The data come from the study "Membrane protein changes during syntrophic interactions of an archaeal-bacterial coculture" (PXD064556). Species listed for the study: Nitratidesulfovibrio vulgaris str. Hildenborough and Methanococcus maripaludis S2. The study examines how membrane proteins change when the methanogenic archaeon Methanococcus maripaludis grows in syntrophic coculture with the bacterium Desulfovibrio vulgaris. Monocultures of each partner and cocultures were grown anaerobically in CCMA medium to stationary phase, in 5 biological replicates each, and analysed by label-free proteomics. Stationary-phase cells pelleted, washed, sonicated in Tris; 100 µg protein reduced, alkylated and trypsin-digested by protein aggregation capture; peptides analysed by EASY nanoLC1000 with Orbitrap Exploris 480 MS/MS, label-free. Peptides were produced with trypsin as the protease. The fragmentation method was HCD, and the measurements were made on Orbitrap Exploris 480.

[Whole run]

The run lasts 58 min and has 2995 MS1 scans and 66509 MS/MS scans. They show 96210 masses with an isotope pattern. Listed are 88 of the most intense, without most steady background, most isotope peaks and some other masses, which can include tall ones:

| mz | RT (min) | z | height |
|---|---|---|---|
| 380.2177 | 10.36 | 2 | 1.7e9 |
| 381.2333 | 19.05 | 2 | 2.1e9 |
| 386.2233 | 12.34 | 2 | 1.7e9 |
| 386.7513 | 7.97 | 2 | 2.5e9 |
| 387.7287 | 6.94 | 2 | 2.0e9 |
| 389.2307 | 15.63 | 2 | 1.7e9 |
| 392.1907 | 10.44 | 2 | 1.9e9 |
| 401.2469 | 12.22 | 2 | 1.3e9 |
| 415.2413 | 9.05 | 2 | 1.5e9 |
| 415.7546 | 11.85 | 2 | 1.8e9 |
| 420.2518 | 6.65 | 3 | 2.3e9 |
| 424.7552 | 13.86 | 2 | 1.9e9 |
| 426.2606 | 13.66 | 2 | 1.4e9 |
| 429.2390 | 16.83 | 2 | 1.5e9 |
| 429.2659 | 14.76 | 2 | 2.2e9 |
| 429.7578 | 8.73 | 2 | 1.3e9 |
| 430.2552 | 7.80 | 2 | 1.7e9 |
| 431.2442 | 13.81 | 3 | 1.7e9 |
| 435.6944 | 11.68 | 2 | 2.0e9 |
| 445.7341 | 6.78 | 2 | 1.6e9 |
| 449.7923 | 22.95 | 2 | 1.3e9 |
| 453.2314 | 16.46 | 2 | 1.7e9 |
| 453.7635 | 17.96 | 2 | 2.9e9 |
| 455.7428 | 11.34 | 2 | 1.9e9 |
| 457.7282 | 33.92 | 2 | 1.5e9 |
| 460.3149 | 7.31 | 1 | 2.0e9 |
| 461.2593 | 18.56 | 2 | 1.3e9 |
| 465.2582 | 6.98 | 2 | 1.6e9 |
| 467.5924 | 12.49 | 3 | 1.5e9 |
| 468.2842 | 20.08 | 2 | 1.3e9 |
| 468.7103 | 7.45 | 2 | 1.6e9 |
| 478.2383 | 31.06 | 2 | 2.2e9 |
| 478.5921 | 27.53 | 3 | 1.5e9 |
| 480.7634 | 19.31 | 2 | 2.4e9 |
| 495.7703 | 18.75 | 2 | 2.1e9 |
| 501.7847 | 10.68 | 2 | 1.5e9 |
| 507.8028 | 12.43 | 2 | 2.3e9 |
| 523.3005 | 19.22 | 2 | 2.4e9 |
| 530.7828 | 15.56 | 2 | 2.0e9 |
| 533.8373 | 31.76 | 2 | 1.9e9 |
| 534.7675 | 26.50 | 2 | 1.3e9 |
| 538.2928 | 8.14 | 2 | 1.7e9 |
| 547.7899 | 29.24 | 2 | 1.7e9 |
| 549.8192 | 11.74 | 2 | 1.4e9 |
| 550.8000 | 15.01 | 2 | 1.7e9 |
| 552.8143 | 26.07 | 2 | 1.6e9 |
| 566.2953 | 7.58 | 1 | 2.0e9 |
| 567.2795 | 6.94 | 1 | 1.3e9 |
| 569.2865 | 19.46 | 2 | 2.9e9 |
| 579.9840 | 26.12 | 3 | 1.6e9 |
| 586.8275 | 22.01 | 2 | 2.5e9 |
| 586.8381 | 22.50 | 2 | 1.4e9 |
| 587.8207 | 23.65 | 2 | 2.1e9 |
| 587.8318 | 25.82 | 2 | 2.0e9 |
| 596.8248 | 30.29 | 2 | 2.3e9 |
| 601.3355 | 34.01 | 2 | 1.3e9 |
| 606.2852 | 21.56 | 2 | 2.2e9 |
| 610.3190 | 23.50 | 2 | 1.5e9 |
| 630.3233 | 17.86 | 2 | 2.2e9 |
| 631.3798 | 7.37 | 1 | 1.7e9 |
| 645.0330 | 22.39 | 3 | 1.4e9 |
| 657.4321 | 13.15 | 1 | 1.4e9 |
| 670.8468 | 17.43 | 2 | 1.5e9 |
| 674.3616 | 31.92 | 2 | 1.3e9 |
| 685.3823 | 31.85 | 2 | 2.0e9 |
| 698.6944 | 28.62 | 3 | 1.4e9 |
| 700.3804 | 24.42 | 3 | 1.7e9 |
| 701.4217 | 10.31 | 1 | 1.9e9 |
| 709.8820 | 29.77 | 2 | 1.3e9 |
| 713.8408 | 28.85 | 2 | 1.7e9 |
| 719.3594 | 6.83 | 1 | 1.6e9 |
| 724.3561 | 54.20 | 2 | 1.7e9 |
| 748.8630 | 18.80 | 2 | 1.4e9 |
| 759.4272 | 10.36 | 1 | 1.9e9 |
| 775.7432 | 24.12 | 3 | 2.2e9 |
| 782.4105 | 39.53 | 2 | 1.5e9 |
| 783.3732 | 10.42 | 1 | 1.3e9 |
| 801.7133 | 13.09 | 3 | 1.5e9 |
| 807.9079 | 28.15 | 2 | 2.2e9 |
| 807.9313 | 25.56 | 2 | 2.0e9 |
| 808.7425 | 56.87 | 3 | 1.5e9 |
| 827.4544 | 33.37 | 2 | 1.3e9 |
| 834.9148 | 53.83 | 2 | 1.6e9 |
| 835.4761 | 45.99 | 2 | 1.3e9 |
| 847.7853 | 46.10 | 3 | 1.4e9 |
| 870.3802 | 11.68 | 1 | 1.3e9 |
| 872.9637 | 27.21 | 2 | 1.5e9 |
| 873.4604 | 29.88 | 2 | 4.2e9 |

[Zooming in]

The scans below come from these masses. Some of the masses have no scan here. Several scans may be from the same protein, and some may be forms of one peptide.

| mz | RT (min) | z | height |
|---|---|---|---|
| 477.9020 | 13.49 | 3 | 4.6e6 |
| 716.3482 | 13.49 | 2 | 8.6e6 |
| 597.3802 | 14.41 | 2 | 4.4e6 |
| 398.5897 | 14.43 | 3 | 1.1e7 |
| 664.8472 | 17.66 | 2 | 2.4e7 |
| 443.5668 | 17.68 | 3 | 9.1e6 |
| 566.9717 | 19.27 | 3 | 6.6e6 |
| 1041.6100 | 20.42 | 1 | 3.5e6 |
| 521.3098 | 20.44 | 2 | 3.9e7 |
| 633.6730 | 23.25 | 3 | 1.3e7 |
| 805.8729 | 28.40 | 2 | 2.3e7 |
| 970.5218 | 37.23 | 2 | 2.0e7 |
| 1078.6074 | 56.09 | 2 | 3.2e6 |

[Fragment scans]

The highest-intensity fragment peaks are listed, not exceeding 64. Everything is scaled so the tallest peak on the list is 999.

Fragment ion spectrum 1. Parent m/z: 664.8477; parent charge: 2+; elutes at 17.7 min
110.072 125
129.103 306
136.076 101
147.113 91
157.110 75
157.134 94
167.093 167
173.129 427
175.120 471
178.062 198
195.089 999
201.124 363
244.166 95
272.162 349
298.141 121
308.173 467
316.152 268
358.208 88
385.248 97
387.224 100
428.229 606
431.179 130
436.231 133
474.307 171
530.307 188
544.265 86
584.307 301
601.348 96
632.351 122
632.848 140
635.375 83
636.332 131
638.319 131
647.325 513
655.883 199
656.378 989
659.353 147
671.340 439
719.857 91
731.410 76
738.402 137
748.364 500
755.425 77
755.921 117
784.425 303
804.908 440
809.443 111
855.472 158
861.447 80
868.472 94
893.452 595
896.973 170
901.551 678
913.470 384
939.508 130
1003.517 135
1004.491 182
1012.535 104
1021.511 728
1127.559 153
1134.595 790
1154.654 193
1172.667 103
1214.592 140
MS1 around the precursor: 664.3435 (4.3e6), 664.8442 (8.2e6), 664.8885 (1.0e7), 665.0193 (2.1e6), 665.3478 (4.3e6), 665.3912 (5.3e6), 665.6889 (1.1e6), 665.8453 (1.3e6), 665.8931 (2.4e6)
First choice: GHLQSFEAINGR 90%
Annotation:
110.072 125 immonium H
129.103 306 ?
136.076 101 ?
147.113 91 ?
157.110 75 y1-18
157.134 94 ?
167.093 167 a2
173.129 427 ?
175.120 471 y1
178.062 198 ?
195.089 999 b2
201.124 363 ?
244.166 95 ?
272.162 349 ?
298.141 121 ?
308.173 467 b3
316.152 268 ?
358.208 88 ?
385.248 97 ?
387.224 100 ?
428.229 606 ?
431.179 130 ?
436.231 133 b4
474.307 171 ?
530.307 188 y5
544.265 86 ?
584.307 301 ?
601.348 96 ?
632.351 122 ?
632.848 140 ?
635.375 83 ?
636.332 131 y11^2
638.319 131 ?
647.325 513 ?
655.883 199 ?
656.378 989 ?
659.353 147 y6
671.340 439 ?
719.857 91 ?
731.410 76 ?
738.402 137 ?
748.364 500 ?
755.425 77 ?
755.921 117 ?
784.425 303 ?
804.908 440 ?
809.443 111 ?
855.472 158 ?
861.447 80 ?
868.472 94 ?
893.452 595 y8
896.973 170 ?
901.551 678 ?
913.470 384 ?
939.508 130 ?
1003.517 135 ?
1004.491 182 y9-17
1012.535 104 ?
1021.511 728 y9
1127.559 153 ?
1134.595 790 y10
1154.654 193 ?
1172.667 103 ?
1214.592 140 ?
Looks chimeric with: TVAIIGYGSQGHAHAQNLR, charge 3, m/z 665.02; its peaks: b2 201.124, b3 272.162, b4 385.248, y5 601.348, y6 738.402, y7 809.443, y9 1003.517

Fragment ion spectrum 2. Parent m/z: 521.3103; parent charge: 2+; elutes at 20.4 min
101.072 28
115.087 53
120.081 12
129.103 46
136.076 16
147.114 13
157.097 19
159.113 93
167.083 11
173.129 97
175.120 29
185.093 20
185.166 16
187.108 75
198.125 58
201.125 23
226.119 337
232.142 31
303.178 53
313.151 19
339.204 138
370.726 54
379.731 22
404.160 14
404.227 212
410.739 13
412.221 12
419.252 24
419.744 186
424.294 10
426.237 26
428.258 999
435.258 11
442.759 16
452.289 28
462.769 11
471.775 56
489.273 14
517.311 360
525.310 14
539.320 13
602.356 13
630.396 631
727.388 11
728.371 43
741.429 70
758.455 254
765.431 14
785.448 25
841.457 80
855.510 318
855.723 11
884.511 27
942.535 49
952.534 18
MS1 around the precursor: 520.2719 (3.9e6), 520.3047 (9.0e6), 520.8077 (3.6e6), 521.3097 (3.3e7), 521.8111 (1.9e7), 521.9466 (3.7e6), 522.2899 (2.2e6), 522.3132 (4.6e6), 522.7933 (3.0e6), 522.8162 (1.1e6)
First choice: VSPQLLTAGR 99%
Annotation:
101.072 28 immonium Q
115.087 53 ?
120.081 12 ?
129.103 46 ?
136.076 16 ?
147.114 13 ?
157.097 19 internal SP-28
159.113 93 a2
167.083 11 internal SP-18
173.129 97 ?
175.120 29 y1
185.093 20 internal SP
185.166 16 ?
187.108 75 b2
198.125 58 internal PQ-28
201.125 23 ?
226.119 337 internal PQ
232.142 31 y2
303.178 53 y3
313.151 19 internal SPQ
339.204 138 internal PQL
370.726 54 y7-18^2
379.731 22 y7^2
404.160 14 ?
404.227 212 y4
410.739 13 ?
412.221 12 b4
419.252 24 y8-18^2
419.744 186 y8-17^2
424.294 10 ?
426.237 26 internal SPQL
428.258 999 y8^2
435.258 11 ?
442.759 16 ?
452.289 28 internal PQLL
462.769 11 y9-18^2
471.775 56 y9^2
489.273 14 ?
517.311 360 y5
525.310 14 b5
539.320 13 ?
602.356 13 ?
630.396 631 y6
727.388 11 ?
728.371 43 ?
741.429 70 y7-17
758.455 254 y7
765.431 14 ?
785.448 25 ?
841.457 80 ?
855.510 318 y8
855.723 11 ?
884.511 27 ?
942.535 49 y9
952.534 18 ?

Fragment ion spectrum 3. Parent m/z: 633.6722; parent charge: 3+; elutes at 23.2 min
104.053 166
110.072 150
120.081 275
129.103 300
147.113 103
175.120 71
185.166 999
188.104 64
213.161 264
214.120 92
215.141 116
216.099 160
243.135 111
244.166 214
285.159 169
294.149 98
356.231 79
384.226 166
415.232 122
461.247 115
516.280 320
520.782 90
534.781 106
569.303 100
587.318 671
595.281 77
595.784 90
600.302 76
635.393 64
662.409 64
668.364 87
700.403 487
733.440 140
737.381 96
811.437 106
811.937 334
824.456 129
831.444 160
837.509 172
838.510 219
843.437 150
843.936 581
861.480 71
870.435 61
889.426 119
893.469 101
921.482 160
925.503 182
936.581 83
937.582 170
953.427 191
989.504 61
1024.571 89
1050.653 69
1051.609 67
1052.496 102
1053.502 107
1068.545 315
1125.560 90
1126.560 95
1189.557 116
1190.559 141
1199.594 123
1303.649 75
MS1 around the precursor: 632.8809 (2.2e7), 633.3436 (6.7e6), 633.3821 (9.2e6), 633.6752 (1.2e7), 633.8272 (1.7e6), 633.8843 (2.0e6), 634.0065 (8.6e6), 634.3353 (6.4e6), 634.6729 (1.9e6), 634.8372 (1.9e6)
First choice: SKHPLVGSDFMLATGNPK 99%
Annotation:
104.053 166 immonium M
110.072 150 immonium H
120.081 275 immonium F
129.103 300 y1-18
147.113 103 y1
175.120 71 ?
185.166 999 ?
188.104 64 ?
213.161 264 ?
214.120 92 ?
215.141 116 ?
216.099 160 ?
243.135 111 ?
244.166 214 y2
285.159 169 y6-18^2
294.149 98 ?
356.231 79 ?
384.226 166 ?
415.232 122 y4
461.247 115 b9^2
516.280 320 y5
520.782 90 ?
534.781 106 b10^2
569.303 100 y6-18
587.318 671 y6
595.281 77 ?
595.784 90 ?
600.302 76 b11^2
635.393 64 ?
662.409 64 b6
668.364 87 ?
700.403 487 y7
733.440 140 ?
737.381 96 ?
811.437 106 ?
811.937 334 ?
824.456 129 ?
831.444 160 y8
837.509 172 ?
838.510 219 ?
843.437 150 ?
843.936 581 ?
861.480 71 ?
870.435 61 ?
889.426 119 ?
893.469 101 ?
921.482 160 b9
925.503 182 ?
936.581 83 ?
937.582 170 ?
953.427 191 ?
989.504 61 ?
1024.571 89 ?
1050.653 69 ?
1051.609 67 ?
1052.496 102 ?
1053.502 107 ?
1068.545 315 b10
1125.560 90 ?
1126.560 95 ?
1189.557 116 ?
1190.559 141 ?
1199.594 123 b11
1303.649 75 ?

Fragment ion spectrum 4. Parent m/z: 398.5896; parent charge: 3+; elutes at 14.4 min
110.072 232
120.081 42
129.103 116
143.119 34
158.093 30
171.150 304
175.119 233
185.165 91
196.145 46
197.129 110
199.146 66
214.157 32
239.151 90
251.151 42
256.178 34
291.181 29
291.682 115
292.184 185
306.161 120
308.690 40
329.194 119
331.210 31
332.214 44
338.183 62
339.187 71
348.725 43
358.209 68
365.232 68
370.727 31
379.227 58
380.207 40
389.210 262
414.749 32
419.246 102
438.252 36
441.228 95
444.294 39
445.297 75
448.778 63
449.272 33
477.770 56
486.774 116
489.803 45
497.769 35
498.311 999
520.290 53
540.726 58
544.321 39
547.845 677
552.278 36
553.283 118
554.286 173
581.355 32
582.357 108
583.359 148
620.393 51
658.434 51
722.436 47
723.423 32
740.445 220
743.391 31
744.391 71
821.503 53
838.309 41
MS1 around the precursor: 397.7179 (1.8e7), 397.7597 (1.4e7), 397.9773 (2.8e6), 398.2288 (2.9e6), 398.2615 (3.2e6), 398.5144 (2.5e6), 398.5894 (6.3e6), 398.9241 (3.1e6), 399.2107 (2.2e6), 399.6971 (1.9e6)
First choice: VVVRPVGNVVR 99%
Annotation:
110.072 232 ?
120.081 42 ?
129.103 116 ?
143.119 34 ?
158.093 30 y1-17
171.150 304 a2
175.119 233 y1
185.165 91 ?
196.145 46 ?
197.129 110 internal PV
199.146 66 b2
214.157 32 ?
239.151 90 ?
251.151 42 ?
256.178 34 y2-18
291.181 29 ?
291.682 115 ?
292.184 185 ?
306.161 120 ?
308.690 40 ?
329.194 119 ?
331.210 31 ?
332.214 44 ?
338.183 62 ?
339.187 71 ?
348.725 43 ?
358.209 68 ?
365.232 68 ?
370.727 31 y7^2
379.227 58 ?
380.207 40 ?
389.210 262 ?
414.749 32 ?
419.246 102 ?
438.252 36 ?
441.228 95 ?
444.294 39 ?
445.297 75 ?
448.778 63 y8^2
449.272 33 ?
477.770 56 ?
486.774 116 ?
489.803 45 y9-17^2
497.769 35 ?
498.311 999 y9^2
520.290 53 ?
540.726 58 ?
544.321 39 y5
547.845 677 y10^2
552.278 36 ?
553.283 118 ?
554.286 173 ?
581.355 32 ?
582.357 108 ?
583.359 148 ?
620.393 51 ?
658.434 51 ?
722.436 47 ?
723.423 32 y7-17
740.445 220 y7
743.391 31 ?
744.391 71 ?
821.503 53 b8
838.309 41 ?

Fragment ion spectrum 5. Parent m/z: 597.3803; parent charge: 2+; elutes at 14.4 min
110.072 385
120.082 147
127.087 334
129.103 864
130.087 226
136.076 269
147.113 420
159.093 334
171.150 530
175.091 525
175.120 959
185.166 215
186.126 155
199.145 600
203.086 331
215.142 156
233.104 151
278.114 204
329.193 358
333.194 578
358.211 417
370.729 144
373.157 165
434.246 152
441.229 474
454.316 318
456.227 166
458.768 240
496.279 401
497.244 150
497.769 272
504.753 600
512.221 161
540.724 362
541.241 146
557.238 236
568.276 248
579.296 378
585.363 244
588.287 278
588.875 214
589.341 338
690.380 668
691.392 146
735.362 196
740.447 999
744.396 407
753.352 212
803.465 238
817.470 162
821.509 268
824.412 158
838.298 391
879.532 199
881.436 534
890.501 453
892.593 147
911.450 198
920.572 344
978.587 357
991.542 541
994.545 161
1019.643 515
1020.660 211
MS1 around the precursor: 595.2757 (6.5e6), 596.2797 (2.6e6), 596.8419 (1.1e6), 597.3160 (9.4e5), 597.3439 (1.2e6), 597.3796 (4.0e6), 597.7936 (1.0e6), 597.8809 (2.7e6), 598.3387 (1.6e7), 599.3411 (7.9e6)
Same neutral mass as scan 4, in a different charge state and at about the same time. The peaks in common include scan 4's b2, b8, y1, y7 and y7^2.
First choice: VVVRPVGNVVR 95%
Annotation:
110.072 385 ?
120.082 147 ?
127.087 334 ?
129.103 864 ?
130.087 226 ?
136.076 269 ?
147.113 420 ?
159.093 334 ?
171.150 530 a2
175.091 525 ?
175.120 959 y1
185.166 215 ?
186.126 155 ?
199.145 600 b2
203.086 331 ?
215.142 156 ?
233.104 151 ?
278.114 204 ?
329.193 358 ?
333.194 578 ?
358.211 417 ?
370.729 144 y7^2
373.157 165 ?
434.246 152 ?
441.229 474 ?
454.316 318 b4
456.227 166 ?
458.768 240 ?
496.279 401 ?
497.244 150 ?
497.769 272 ?
504.753 600 ?
512.221 161 ?
540.724 362 ?
541.241 146 ?
557.238 236 ?
568.276 248 ?
579.296 378 ?
585.363 244 ?
588.287 278 ?
588.875 214 ?
589.341 338 ?
690.380 668 ?
691.392 146 ?
735.362 196 ?
740.447 999 y7
744.396 407 ?
753.352 212 ?
803.465 238 ?
817.470 162 ?
821.509 268 b8
824.412 158 ?
838.298 391 ?
879.532 199 ?
881.436 534 ?
890.501 453 ?
892.593 147 ?
911.450 198 ?
920.572 344 b9
978.587 357 y9-17
991.542 541 ?
994.545 161 ?
1019.643 515 b10
1020.660 211 ?

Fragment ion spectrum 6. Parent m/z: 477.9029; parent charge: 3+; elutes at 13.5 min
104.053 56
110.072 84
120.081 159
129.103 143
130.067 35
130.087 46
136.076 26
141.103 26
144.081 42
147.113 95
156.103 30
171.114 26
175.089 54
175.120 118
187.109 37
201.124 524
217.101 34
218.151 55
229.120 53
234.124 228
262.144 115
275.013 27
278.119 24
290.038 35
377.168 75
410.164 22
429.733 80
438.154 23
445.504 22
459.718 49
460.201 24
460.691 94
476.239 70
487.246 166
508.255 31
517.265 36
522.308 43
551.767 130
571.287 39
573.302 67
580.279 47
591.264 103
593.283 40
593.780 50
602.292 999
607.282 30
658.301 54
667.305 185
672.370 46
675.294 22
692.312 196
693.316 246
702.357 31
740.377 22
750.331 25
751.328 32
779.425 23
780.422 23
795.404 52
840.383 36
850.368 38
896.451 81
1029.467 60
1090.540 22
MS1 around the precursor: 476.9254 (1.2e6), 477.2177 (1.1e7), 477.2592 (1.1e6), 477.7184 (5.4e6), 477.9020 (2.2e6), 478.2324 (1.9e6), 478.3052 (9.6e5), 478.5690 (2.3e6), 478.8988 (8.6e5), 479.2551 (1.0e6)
First choice: DITEDRANLNDR 99%
Annotation:
104.053 56 ?
110.072 84 ?
120.081 159 ?
129.103 143 ?
130.067 35 ?
130.087 46 ?
136.076 26 ?
141.103 26 ?
144.081 42 ?
147.113 95 ?
156.103 30 ?
171.114 26 ?
175.089 54 ?
175.120 118 y1
187.109 37 ?
201.124 524 a2
217.101 34 ?
218.151 55 ?
229.120 53 b2
234.124 228 ?
262.144 115 ?
275.013 27 ?
278.119 24 ?
290.038 35 ?
377.168 75 ?
410.164 22 ?
429.733 80 y7^2
438.154 23 ?
445.504 22 ?
459.718 49 ?
460.201 24 ?
460.691 94 ?
476.239 70 ?
487.246 166 y8^2
508.255 31 ?
517.265 36 ?
522.308 43 ?
551.767 130 y9^2
571.287 39 ?
573.302 67 ?
580.279 47 ?
591.264 103 ?
593.283 40 y10-18^2
593.780 50 y10-17^2
602.292 999 y10^2
607.282 30 ?
658.301 54 ?
667.305 185 ?
672.370 46 ?
675.294 22 ?
692.312 196 ?
693.316 246 ?
702.357 31 y6
740.377 22 ?
750.331 25 ?
751.328 32 ?
779.425 23 ?
780.422 23 ?
795.404 52 ?
840.383 36 ?
850.368 38 ?
896.451 81 ?
1029.467 60 ?
1090.540 22 ?
Looks chimeric with: NFTDVDDK, charge 2, m/z 477.22; its peaks: y1 147.113, y3 377.168, y4 476.239, y5 591.264, y6 692.312

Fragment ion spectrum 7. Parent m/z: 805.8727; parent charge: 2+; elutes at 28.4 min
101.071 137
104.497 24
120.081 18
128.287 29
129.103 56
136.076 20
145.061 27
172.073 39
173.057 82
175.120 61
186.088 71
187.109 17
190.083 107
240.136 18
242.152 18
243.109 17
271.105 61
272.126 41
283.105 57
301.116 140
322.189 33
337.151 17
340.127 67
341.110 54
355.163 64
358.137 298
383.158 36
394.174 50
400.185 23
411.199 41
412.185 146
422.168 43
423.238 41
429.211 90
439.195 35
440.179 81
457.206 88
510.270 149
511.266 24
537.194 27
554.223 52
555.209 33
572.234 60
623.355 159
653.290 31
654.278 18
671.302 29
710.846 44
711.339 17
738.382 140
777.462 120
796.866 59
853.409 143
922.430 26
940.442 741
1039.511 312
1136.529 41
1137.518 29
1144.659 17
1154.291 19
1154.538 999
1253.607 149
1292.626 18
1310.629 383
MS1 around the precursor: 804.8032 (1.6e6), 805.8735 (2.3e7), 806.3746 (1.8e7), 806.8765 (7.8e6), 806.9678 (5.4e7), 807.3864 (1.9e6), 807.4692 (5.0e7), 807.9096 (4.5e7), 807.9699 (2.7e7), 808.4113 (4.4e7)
First choice: DGQGVDVSDDISTFR 99%
Annotation:
101.071 137 immonium Q
104.497 24 ?
120.081 18 immonium F
128.287 29 ?
129.103 56 ?
136.076 20 ?
145.061 27 a2
172.073 39 ?
173.057 82 b2
175.120 61 y1
186.088 71 internal GQ
187.109 17 internal VS
190.083 107 ?
240.136 18 ?
242.152 18 ?
243.109 17 internal GQG
271.105 61 ?
272.126 41 internal GVD
283.105 57 b3-18
301.116 140 b3
322.189 33 y2
337.151 17 ?
340.127 67 b4-18
341.110 54 b4-17
355.163 64 ?
358.137 298 b4
383.158 36 ?
394.174 50 ?
400.185 23 internal QGVD
411.199 41 ?
412.185 146 ?
422.168 43 ?
423.238 41 y3
429.211 90 a5
439.195 35 b5-18
440.179 81 b5-17
457.206 88 b5
510.270 149 y4
511.266 24 ?
537.194 27 ?
554.223 52 b6-18
555.209 33 b6-17
572.234 60 b6
623.355 159 y5
653.290 31 b7-18
654.278 18 b7-17
671.302 29 b7
710.846 44 y13-18^2
711.339 17 y13-17^2
738.382 140 y6
777.462 120 ?
796.866 59 prec-18^2
853.409 143 y7
922.430 26 y8-18
940.442 741 y8
1039.511 312 y9
1136.529 41 y10-18
1137.518 29 y10-17
1144.659 17 ?
1154.291 19 ?
1154.538 999 y10
1253.607 149 y11
1292.626 18 y12-18
1310.629 383 y12

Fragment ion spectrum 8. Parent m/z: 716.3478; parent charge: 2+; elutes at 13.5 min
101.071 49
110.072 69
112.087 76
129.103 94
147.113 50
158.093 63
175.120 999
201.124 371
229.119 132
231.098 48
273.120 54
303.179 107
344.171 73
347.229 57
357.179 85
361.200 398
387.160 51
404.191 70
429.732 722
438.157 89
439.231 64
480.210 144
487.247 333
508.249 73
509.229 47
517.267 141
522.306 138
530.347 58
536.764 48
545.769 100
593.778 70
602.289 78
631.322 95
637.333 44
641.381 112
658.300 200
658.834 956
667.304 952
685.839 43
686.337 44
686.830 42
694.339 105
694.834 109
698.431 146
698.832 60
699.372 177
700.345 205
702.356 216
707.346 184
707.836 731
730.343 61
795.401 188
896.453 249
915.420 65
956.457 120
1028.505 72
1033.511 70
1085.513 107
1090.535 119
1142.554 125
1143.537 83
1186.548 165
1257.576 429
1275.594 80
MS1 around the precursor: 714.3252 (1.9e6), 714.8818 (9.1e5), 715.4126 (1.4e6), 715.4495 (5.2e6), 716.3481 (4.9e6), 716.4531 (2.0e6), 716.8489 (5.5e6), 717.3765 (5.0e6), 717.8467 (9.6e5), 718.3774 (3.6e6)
Same neutral mass as scan 6, at another charge and at about the same time. The peaks in common include that scan's b2, y1, y6, y7^2, y8^2 and y10^2.
First choice: DITEDRANLNDR 99%
Annotation:
101.071 49 ?
110.072 69 ?
112.087 76 immonium R-17
129.103 94 ?
147.113 50 ?
158.093 63 y1-17
175.120 999 y1
201.124 371 a2
229.119 132 b2
231.098 48 internal TE
273.120 54 y2-17
303.179 107 ?
344.171 73 ?
347.229 57 ?
357.179 85 ?
361.200 398 ?
387.160 51 y3-17
404.191 70 y3
429.732 722 y7^2
438.157 89 ?
439.231 64 ?
480.210 144 ?
487.247 333 y8^2
508.249 73 ?
509.229 47 ?
517.267 141 ?
522.306 138 ?
530.347 58 ?
536.764 48 ?
545.769 100 ?
593.778 70 y10-17^2
602.289 78 y10^2
631.322 95 y5
637.333 44 ?
641.381 112 ?
658.300 200 ?
658.834 956 y11^2
667.304 952 ?
685.839 43 ?
686.337 44 ?
686.830 42 ?
694.339 105 ?
694.834 109 ?
698.431 146 ?
698.832 60 ?
699.372 177 ?
700.345 205 ?
702.356 216 y6
707.346 184 prec-18^2
707.836 731 prec-17^2
730.343 61 b6
795.401 188 ?
896.453 249 ?
915.420 65 b8
956.457 120 y8-17
1028.505 72 b9
1033.511 70 ?
1085.513 107 ?
1090.535 119 ?
1142.554 125 b10
1143.537 83 ?
1186.548 165 y10-17
1257.576 429 b11
1275.594 80 ?

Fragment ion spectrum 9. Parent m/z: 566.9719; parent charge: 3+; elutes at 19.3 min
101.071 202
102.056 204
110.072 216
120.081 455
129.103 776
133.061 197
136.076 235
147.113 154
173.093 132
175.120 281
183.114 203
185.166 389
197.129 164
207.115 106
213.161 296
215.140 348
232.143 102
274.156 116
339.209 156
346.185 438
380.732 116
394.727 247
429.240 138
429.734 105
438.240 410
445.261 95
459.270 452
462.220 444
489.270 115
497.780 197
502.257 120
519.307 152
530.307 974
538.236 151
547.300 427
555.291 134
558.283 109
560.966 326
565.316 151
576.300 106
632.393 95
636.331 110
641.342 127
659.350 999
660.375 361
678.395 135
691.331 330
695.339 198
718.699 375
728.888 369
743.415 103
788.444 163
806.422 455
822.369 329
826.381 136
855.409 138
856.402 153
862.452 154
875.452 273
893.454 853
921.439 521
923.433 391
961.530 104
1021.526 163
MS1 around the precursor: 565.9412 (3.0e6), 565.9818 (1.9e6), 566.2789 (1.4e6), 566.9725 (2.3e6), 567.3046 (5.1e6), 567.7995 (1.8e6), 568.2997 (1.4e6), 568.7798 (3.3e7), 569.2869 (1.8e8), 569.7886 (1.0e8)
Against scan 1, this peptide measures about 370.21 Da heavier. The peaks in common include that scan's y1, y5, y6, y8, y9 and y11^2. Shifted by that mass: scan 1's b2 to 565.316 (b5 here), b3 to 678.395 (b6 here).
First choice: ELKGHLQSFEAINGR 99%
Annotation:
101.071 202 immonium Q
102.056 204 a1
110.072 216 immonium H
120.081 455 immonium F
129.103 776 ?
133.061 197 ?
136.076 235 ?
147.113 154 ?
173.093 132 ?
175.120 281 y1
183.114 203 ?
185.166 389 ?
197.129 164 ?
207.115 106 ?
213.161 296 ?
215.140 348 a2
232.143 102 y2
274.156 116 b5-18^2
339.209 156 ?
346.185 438 y3
380.732 116 ?
394.727 247 b7-18^2
429.240 138 ?
429.734 105 ?
438.240 410 b8-18^2
445.261 95 ?
459.270 452 y4
462.220 444 ?
489.270 115 ?
497.780 197 ?
502.257 120 y9-18^2
519.307 152 ?
530.307 974 y5
538.236 151 ?
547.300 427 b5-18
555.291 134 ?
558.283 109 ?
560.966 326 prec-18^3
565.316 151 b5
576.300 106 b10-18^2
632.393 95 ?
636.331 110 y11^2
641.342 127 y6-18
659.350 999 y6
660.375 361 b6-18
678.395 135 b6
691.331 330 ?
695.339 198 ?
718.699 375 ?
728.888 369 y13^2
743.415 103 ?
788.444 163 b7-18
806.422 455 y7
822.369 329 ?
826.381 136 ?
855.409 138 ?
856.402 153 ?
862.452 154 ?
875.452 273 y8-18
893.454 853 y8
921.439 521 ?
923.433 391 ?
961.530 104 ?
1021.526 163 y9

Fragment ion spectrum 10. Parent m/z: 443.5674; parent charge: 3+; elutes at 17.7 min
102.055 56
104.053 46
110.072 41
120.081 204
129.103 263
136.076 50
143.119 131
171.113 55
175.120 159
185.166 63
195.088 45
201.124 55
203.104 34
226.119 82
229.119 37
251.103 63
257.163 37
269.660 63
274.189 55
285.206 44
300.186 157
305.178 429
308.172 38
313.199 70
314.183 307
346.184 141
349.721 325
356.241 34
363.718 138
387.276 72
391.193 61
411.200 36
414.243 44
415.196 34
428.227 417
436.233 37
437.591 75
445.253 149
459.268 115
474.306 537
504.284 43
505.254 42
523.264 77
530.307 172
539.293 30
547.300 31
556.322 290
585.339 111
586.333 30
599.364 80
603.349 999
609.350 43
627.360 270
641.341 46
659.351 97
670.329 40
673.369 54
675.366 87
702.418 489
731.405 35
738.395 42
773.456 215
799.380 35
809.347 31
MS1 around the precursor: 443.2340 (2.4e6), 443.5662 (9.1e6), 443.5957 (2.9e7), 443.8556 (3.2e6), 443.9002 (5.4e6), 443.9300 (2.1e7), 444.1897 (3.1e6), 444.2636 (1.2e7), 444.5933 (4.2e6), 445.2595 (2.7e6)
The same neutral mass as scan 1, at another charge and at about the same time. Recurring here: that scan's b2, b3, b4, y1, y5 and y6.
First choice: GHLQSFEAINGR 99%
Annotation:
102.055 56 immonium E
104.053 46 ?
110.072 41 immonium H
120.081 204 immonium F
129.103 263 ?
136.076 50 ?
143.119 131 ?
171.113 55 ?
175.120 159 y1
185.166 63 ?
195.088 45 b2
201.124 55 ?
203.104 34 ?
226.119 82 ?
229.119 37 ?
251.103 63 ?
257.163 37 ?
269.660 63 ?
274.189 55 ?
285.206 44 ?
300.186 157 ?
305.178 429 ?
308.172 38 b3
313.199 70 ?
314.183 307 ?
346.184 141 y3
349.721 325 ?
356.241 34 ?
363.718 138 ?
387.276 72 ?
391.193 61 ?
411.200 36 ?
414.243 44 ?
415.196 34 ?
428.227 417 ?
436.233 37 b4
437.591 75 ?
445.253 149 ?
459.268 115 y4
474.306 537 ?
504.284 43 ?
505.254 42 b5-18
523.264 77 b5
530.307 172 y5
539.293 30 ?
547.300 31 ?
556.322 290 ?
585.339 111 ?
586.333 30 ?
599.364 80 ?
603.349 999 ?
609.350 43 ?
627.360 270 ?
641.341 46 y6-18
659.351 97 y6
670.329 40 b6
673.369 54 ?
675.366 87 ?
702.418 489 ?
731.405 35 ?
738.395 42 ?
773.456 215 ?
799.380 35 b7
809.347 31 ?

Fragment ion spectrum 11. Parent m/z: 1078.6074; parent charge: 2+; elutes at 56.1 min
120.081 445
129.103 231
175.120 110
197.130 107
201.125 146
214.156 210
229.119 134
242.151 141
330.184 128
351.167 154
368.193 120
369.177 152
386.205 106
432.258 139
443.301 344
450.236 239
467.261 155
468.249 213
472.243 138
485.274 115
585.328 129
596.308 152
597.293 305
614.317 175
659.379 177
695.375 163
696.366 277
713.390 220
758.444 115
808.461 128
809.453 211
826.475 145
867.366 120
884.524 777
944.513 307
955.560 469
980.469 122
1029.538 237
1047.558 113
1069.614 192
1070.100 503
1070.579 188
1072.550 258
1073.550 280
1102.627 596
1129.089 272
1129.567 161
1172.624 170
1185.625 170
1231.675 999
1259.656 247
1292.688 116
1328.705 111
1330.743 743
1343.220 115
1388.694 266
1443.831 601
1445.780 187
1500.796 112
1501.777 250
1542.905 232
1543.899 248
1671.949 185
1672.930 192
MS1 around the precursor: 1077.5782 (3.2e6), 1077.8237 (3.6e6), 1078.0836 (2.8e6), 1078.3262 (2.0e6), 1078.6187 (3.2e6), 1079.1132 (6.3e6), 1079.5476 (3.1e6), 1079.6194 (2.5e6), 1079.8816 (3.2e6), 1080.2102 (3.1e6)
First choice: QIGSVEVLVEFAPLLEVASR 99%
Annotation:
120.081 445 immonium F
129.103 231 ?
175.120 110 y1
197.130 107 ?
201.125 146 internal VE-28
214.156 210 a2
229.119 134 internal VE
242.151 141 b2
330.184 128 ?
351.167 154 ?
368.193 120 b4-18
369.177 152 b4-17
386.205 106 b4
432.258 139 y4
443.301 344 ?
450.236 239 ?
467.261 155 b5-18
468.249 213 b5-17
472.243 138 ?
485.274 115 b5
585.328 129 ?
596.308 152 b6-18
597.293 305 b6-17
614.317 175 b6
659.379 177 ?
695.375 163 b7-18
696.366 277 b7-17
713.390 220 b7
758.444 115 ?
808.461 128 b8-18
809.453 211 b8-17
826.475 145 b8
867.366 120 ?
884.524 777 y8
944.513 307 ?
955.560 469 y9
980.469 122 ?
1029.538 237 ?
1047.558 113 ?
1069.614 192 ?
1070.100 503 prec-17^2
1070.579 188 ?
1072.550 258 ?
1073.550 280 ?
1102.627 596 y10
1129.089 272 ?
1129.567 161 ?
1172.624 170 ?
1185.625 170 ?
1231.675 999 y11
1259.656 247 ?
1292.688 116 ?
1328.705 111 ?
1330.743 743 y12
1343.220 115 ?
1388.694 266 ?
1443.831 601 y13
1445.780 187 ?
1500.796 112 ?
1501.777 250 ?
1542.905 232 y14
1543.899 248 y14 13C
1671.949 185 y15
1672.930 192 ?

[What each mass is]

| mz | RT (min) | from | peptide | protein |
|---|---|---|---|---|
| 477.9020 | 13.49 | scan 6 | DITEDRANLNDR | Methyl-accepting chemotaxis protein (Q72DJ4) |
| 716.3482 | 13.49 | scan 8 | DITEDRANLNDR | Methyl-accepting chemotaxis protein (Q72DJ4) |
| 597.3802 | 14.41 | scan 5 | VVVRPVGNVVR | Methyl-accepting chemotaxis protein (Q72DJ4) |
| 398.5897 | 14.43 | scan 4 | VVVRPVGNVVR | Methyl-accepting chemotaxis protein (Q72DJ4) |
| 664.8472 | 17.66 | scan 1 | GHLQSFEAINGR | Methyl-accepting chemotaxis protein (Q72DJ4) |
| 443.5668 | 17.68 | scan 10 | GHLQSFEAINGR | Methyl-accepting chemotaxis protein (Q72DJ4) |
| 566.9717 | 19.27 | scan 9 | ELKGHLQSFEAINGR | Methyl-accepting chemotaxis protein (Q72DJ4) |
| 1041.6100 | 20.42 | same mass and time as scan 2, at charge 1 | VSPQLLTAGR | Methyl-accepting chemotaxis protein (Q72DJ4) |
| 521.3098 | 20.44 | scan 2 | VSPQLLTAGR | Methyl-accepting chemotaxis protein (Q72DJ4) |
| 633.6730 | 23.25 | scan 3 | SKHPLVGSDFMLATGNPK | Methyl-accepting chemotaxis protein (Q72DJ4) |
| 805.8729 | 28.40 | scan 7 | DGQGVDVSDDISTFR | Methyl-accepting chemotaxis protein (Q72DJ4) |
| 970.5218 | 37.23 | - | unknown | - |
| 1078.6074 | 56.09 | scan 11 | QIGSVEVLVEFAPLLEVASR | Methyl-accepting chemotaxis protein (Q72DJ4) |

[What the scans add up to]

- Scans 1, 2, 3, 4, 5, 6, 7, 8, 9, 10 and 11: 8 peptides of Methyl-accepting chemotaxis protein (DVU_0935, Q72DJ4, Nitratidesulfovibrio vulgaris). These scans cover residues 130-144, 170-184, 222-241, 266-283, 290-299, 370-380 and 384-395 of its 834 residues.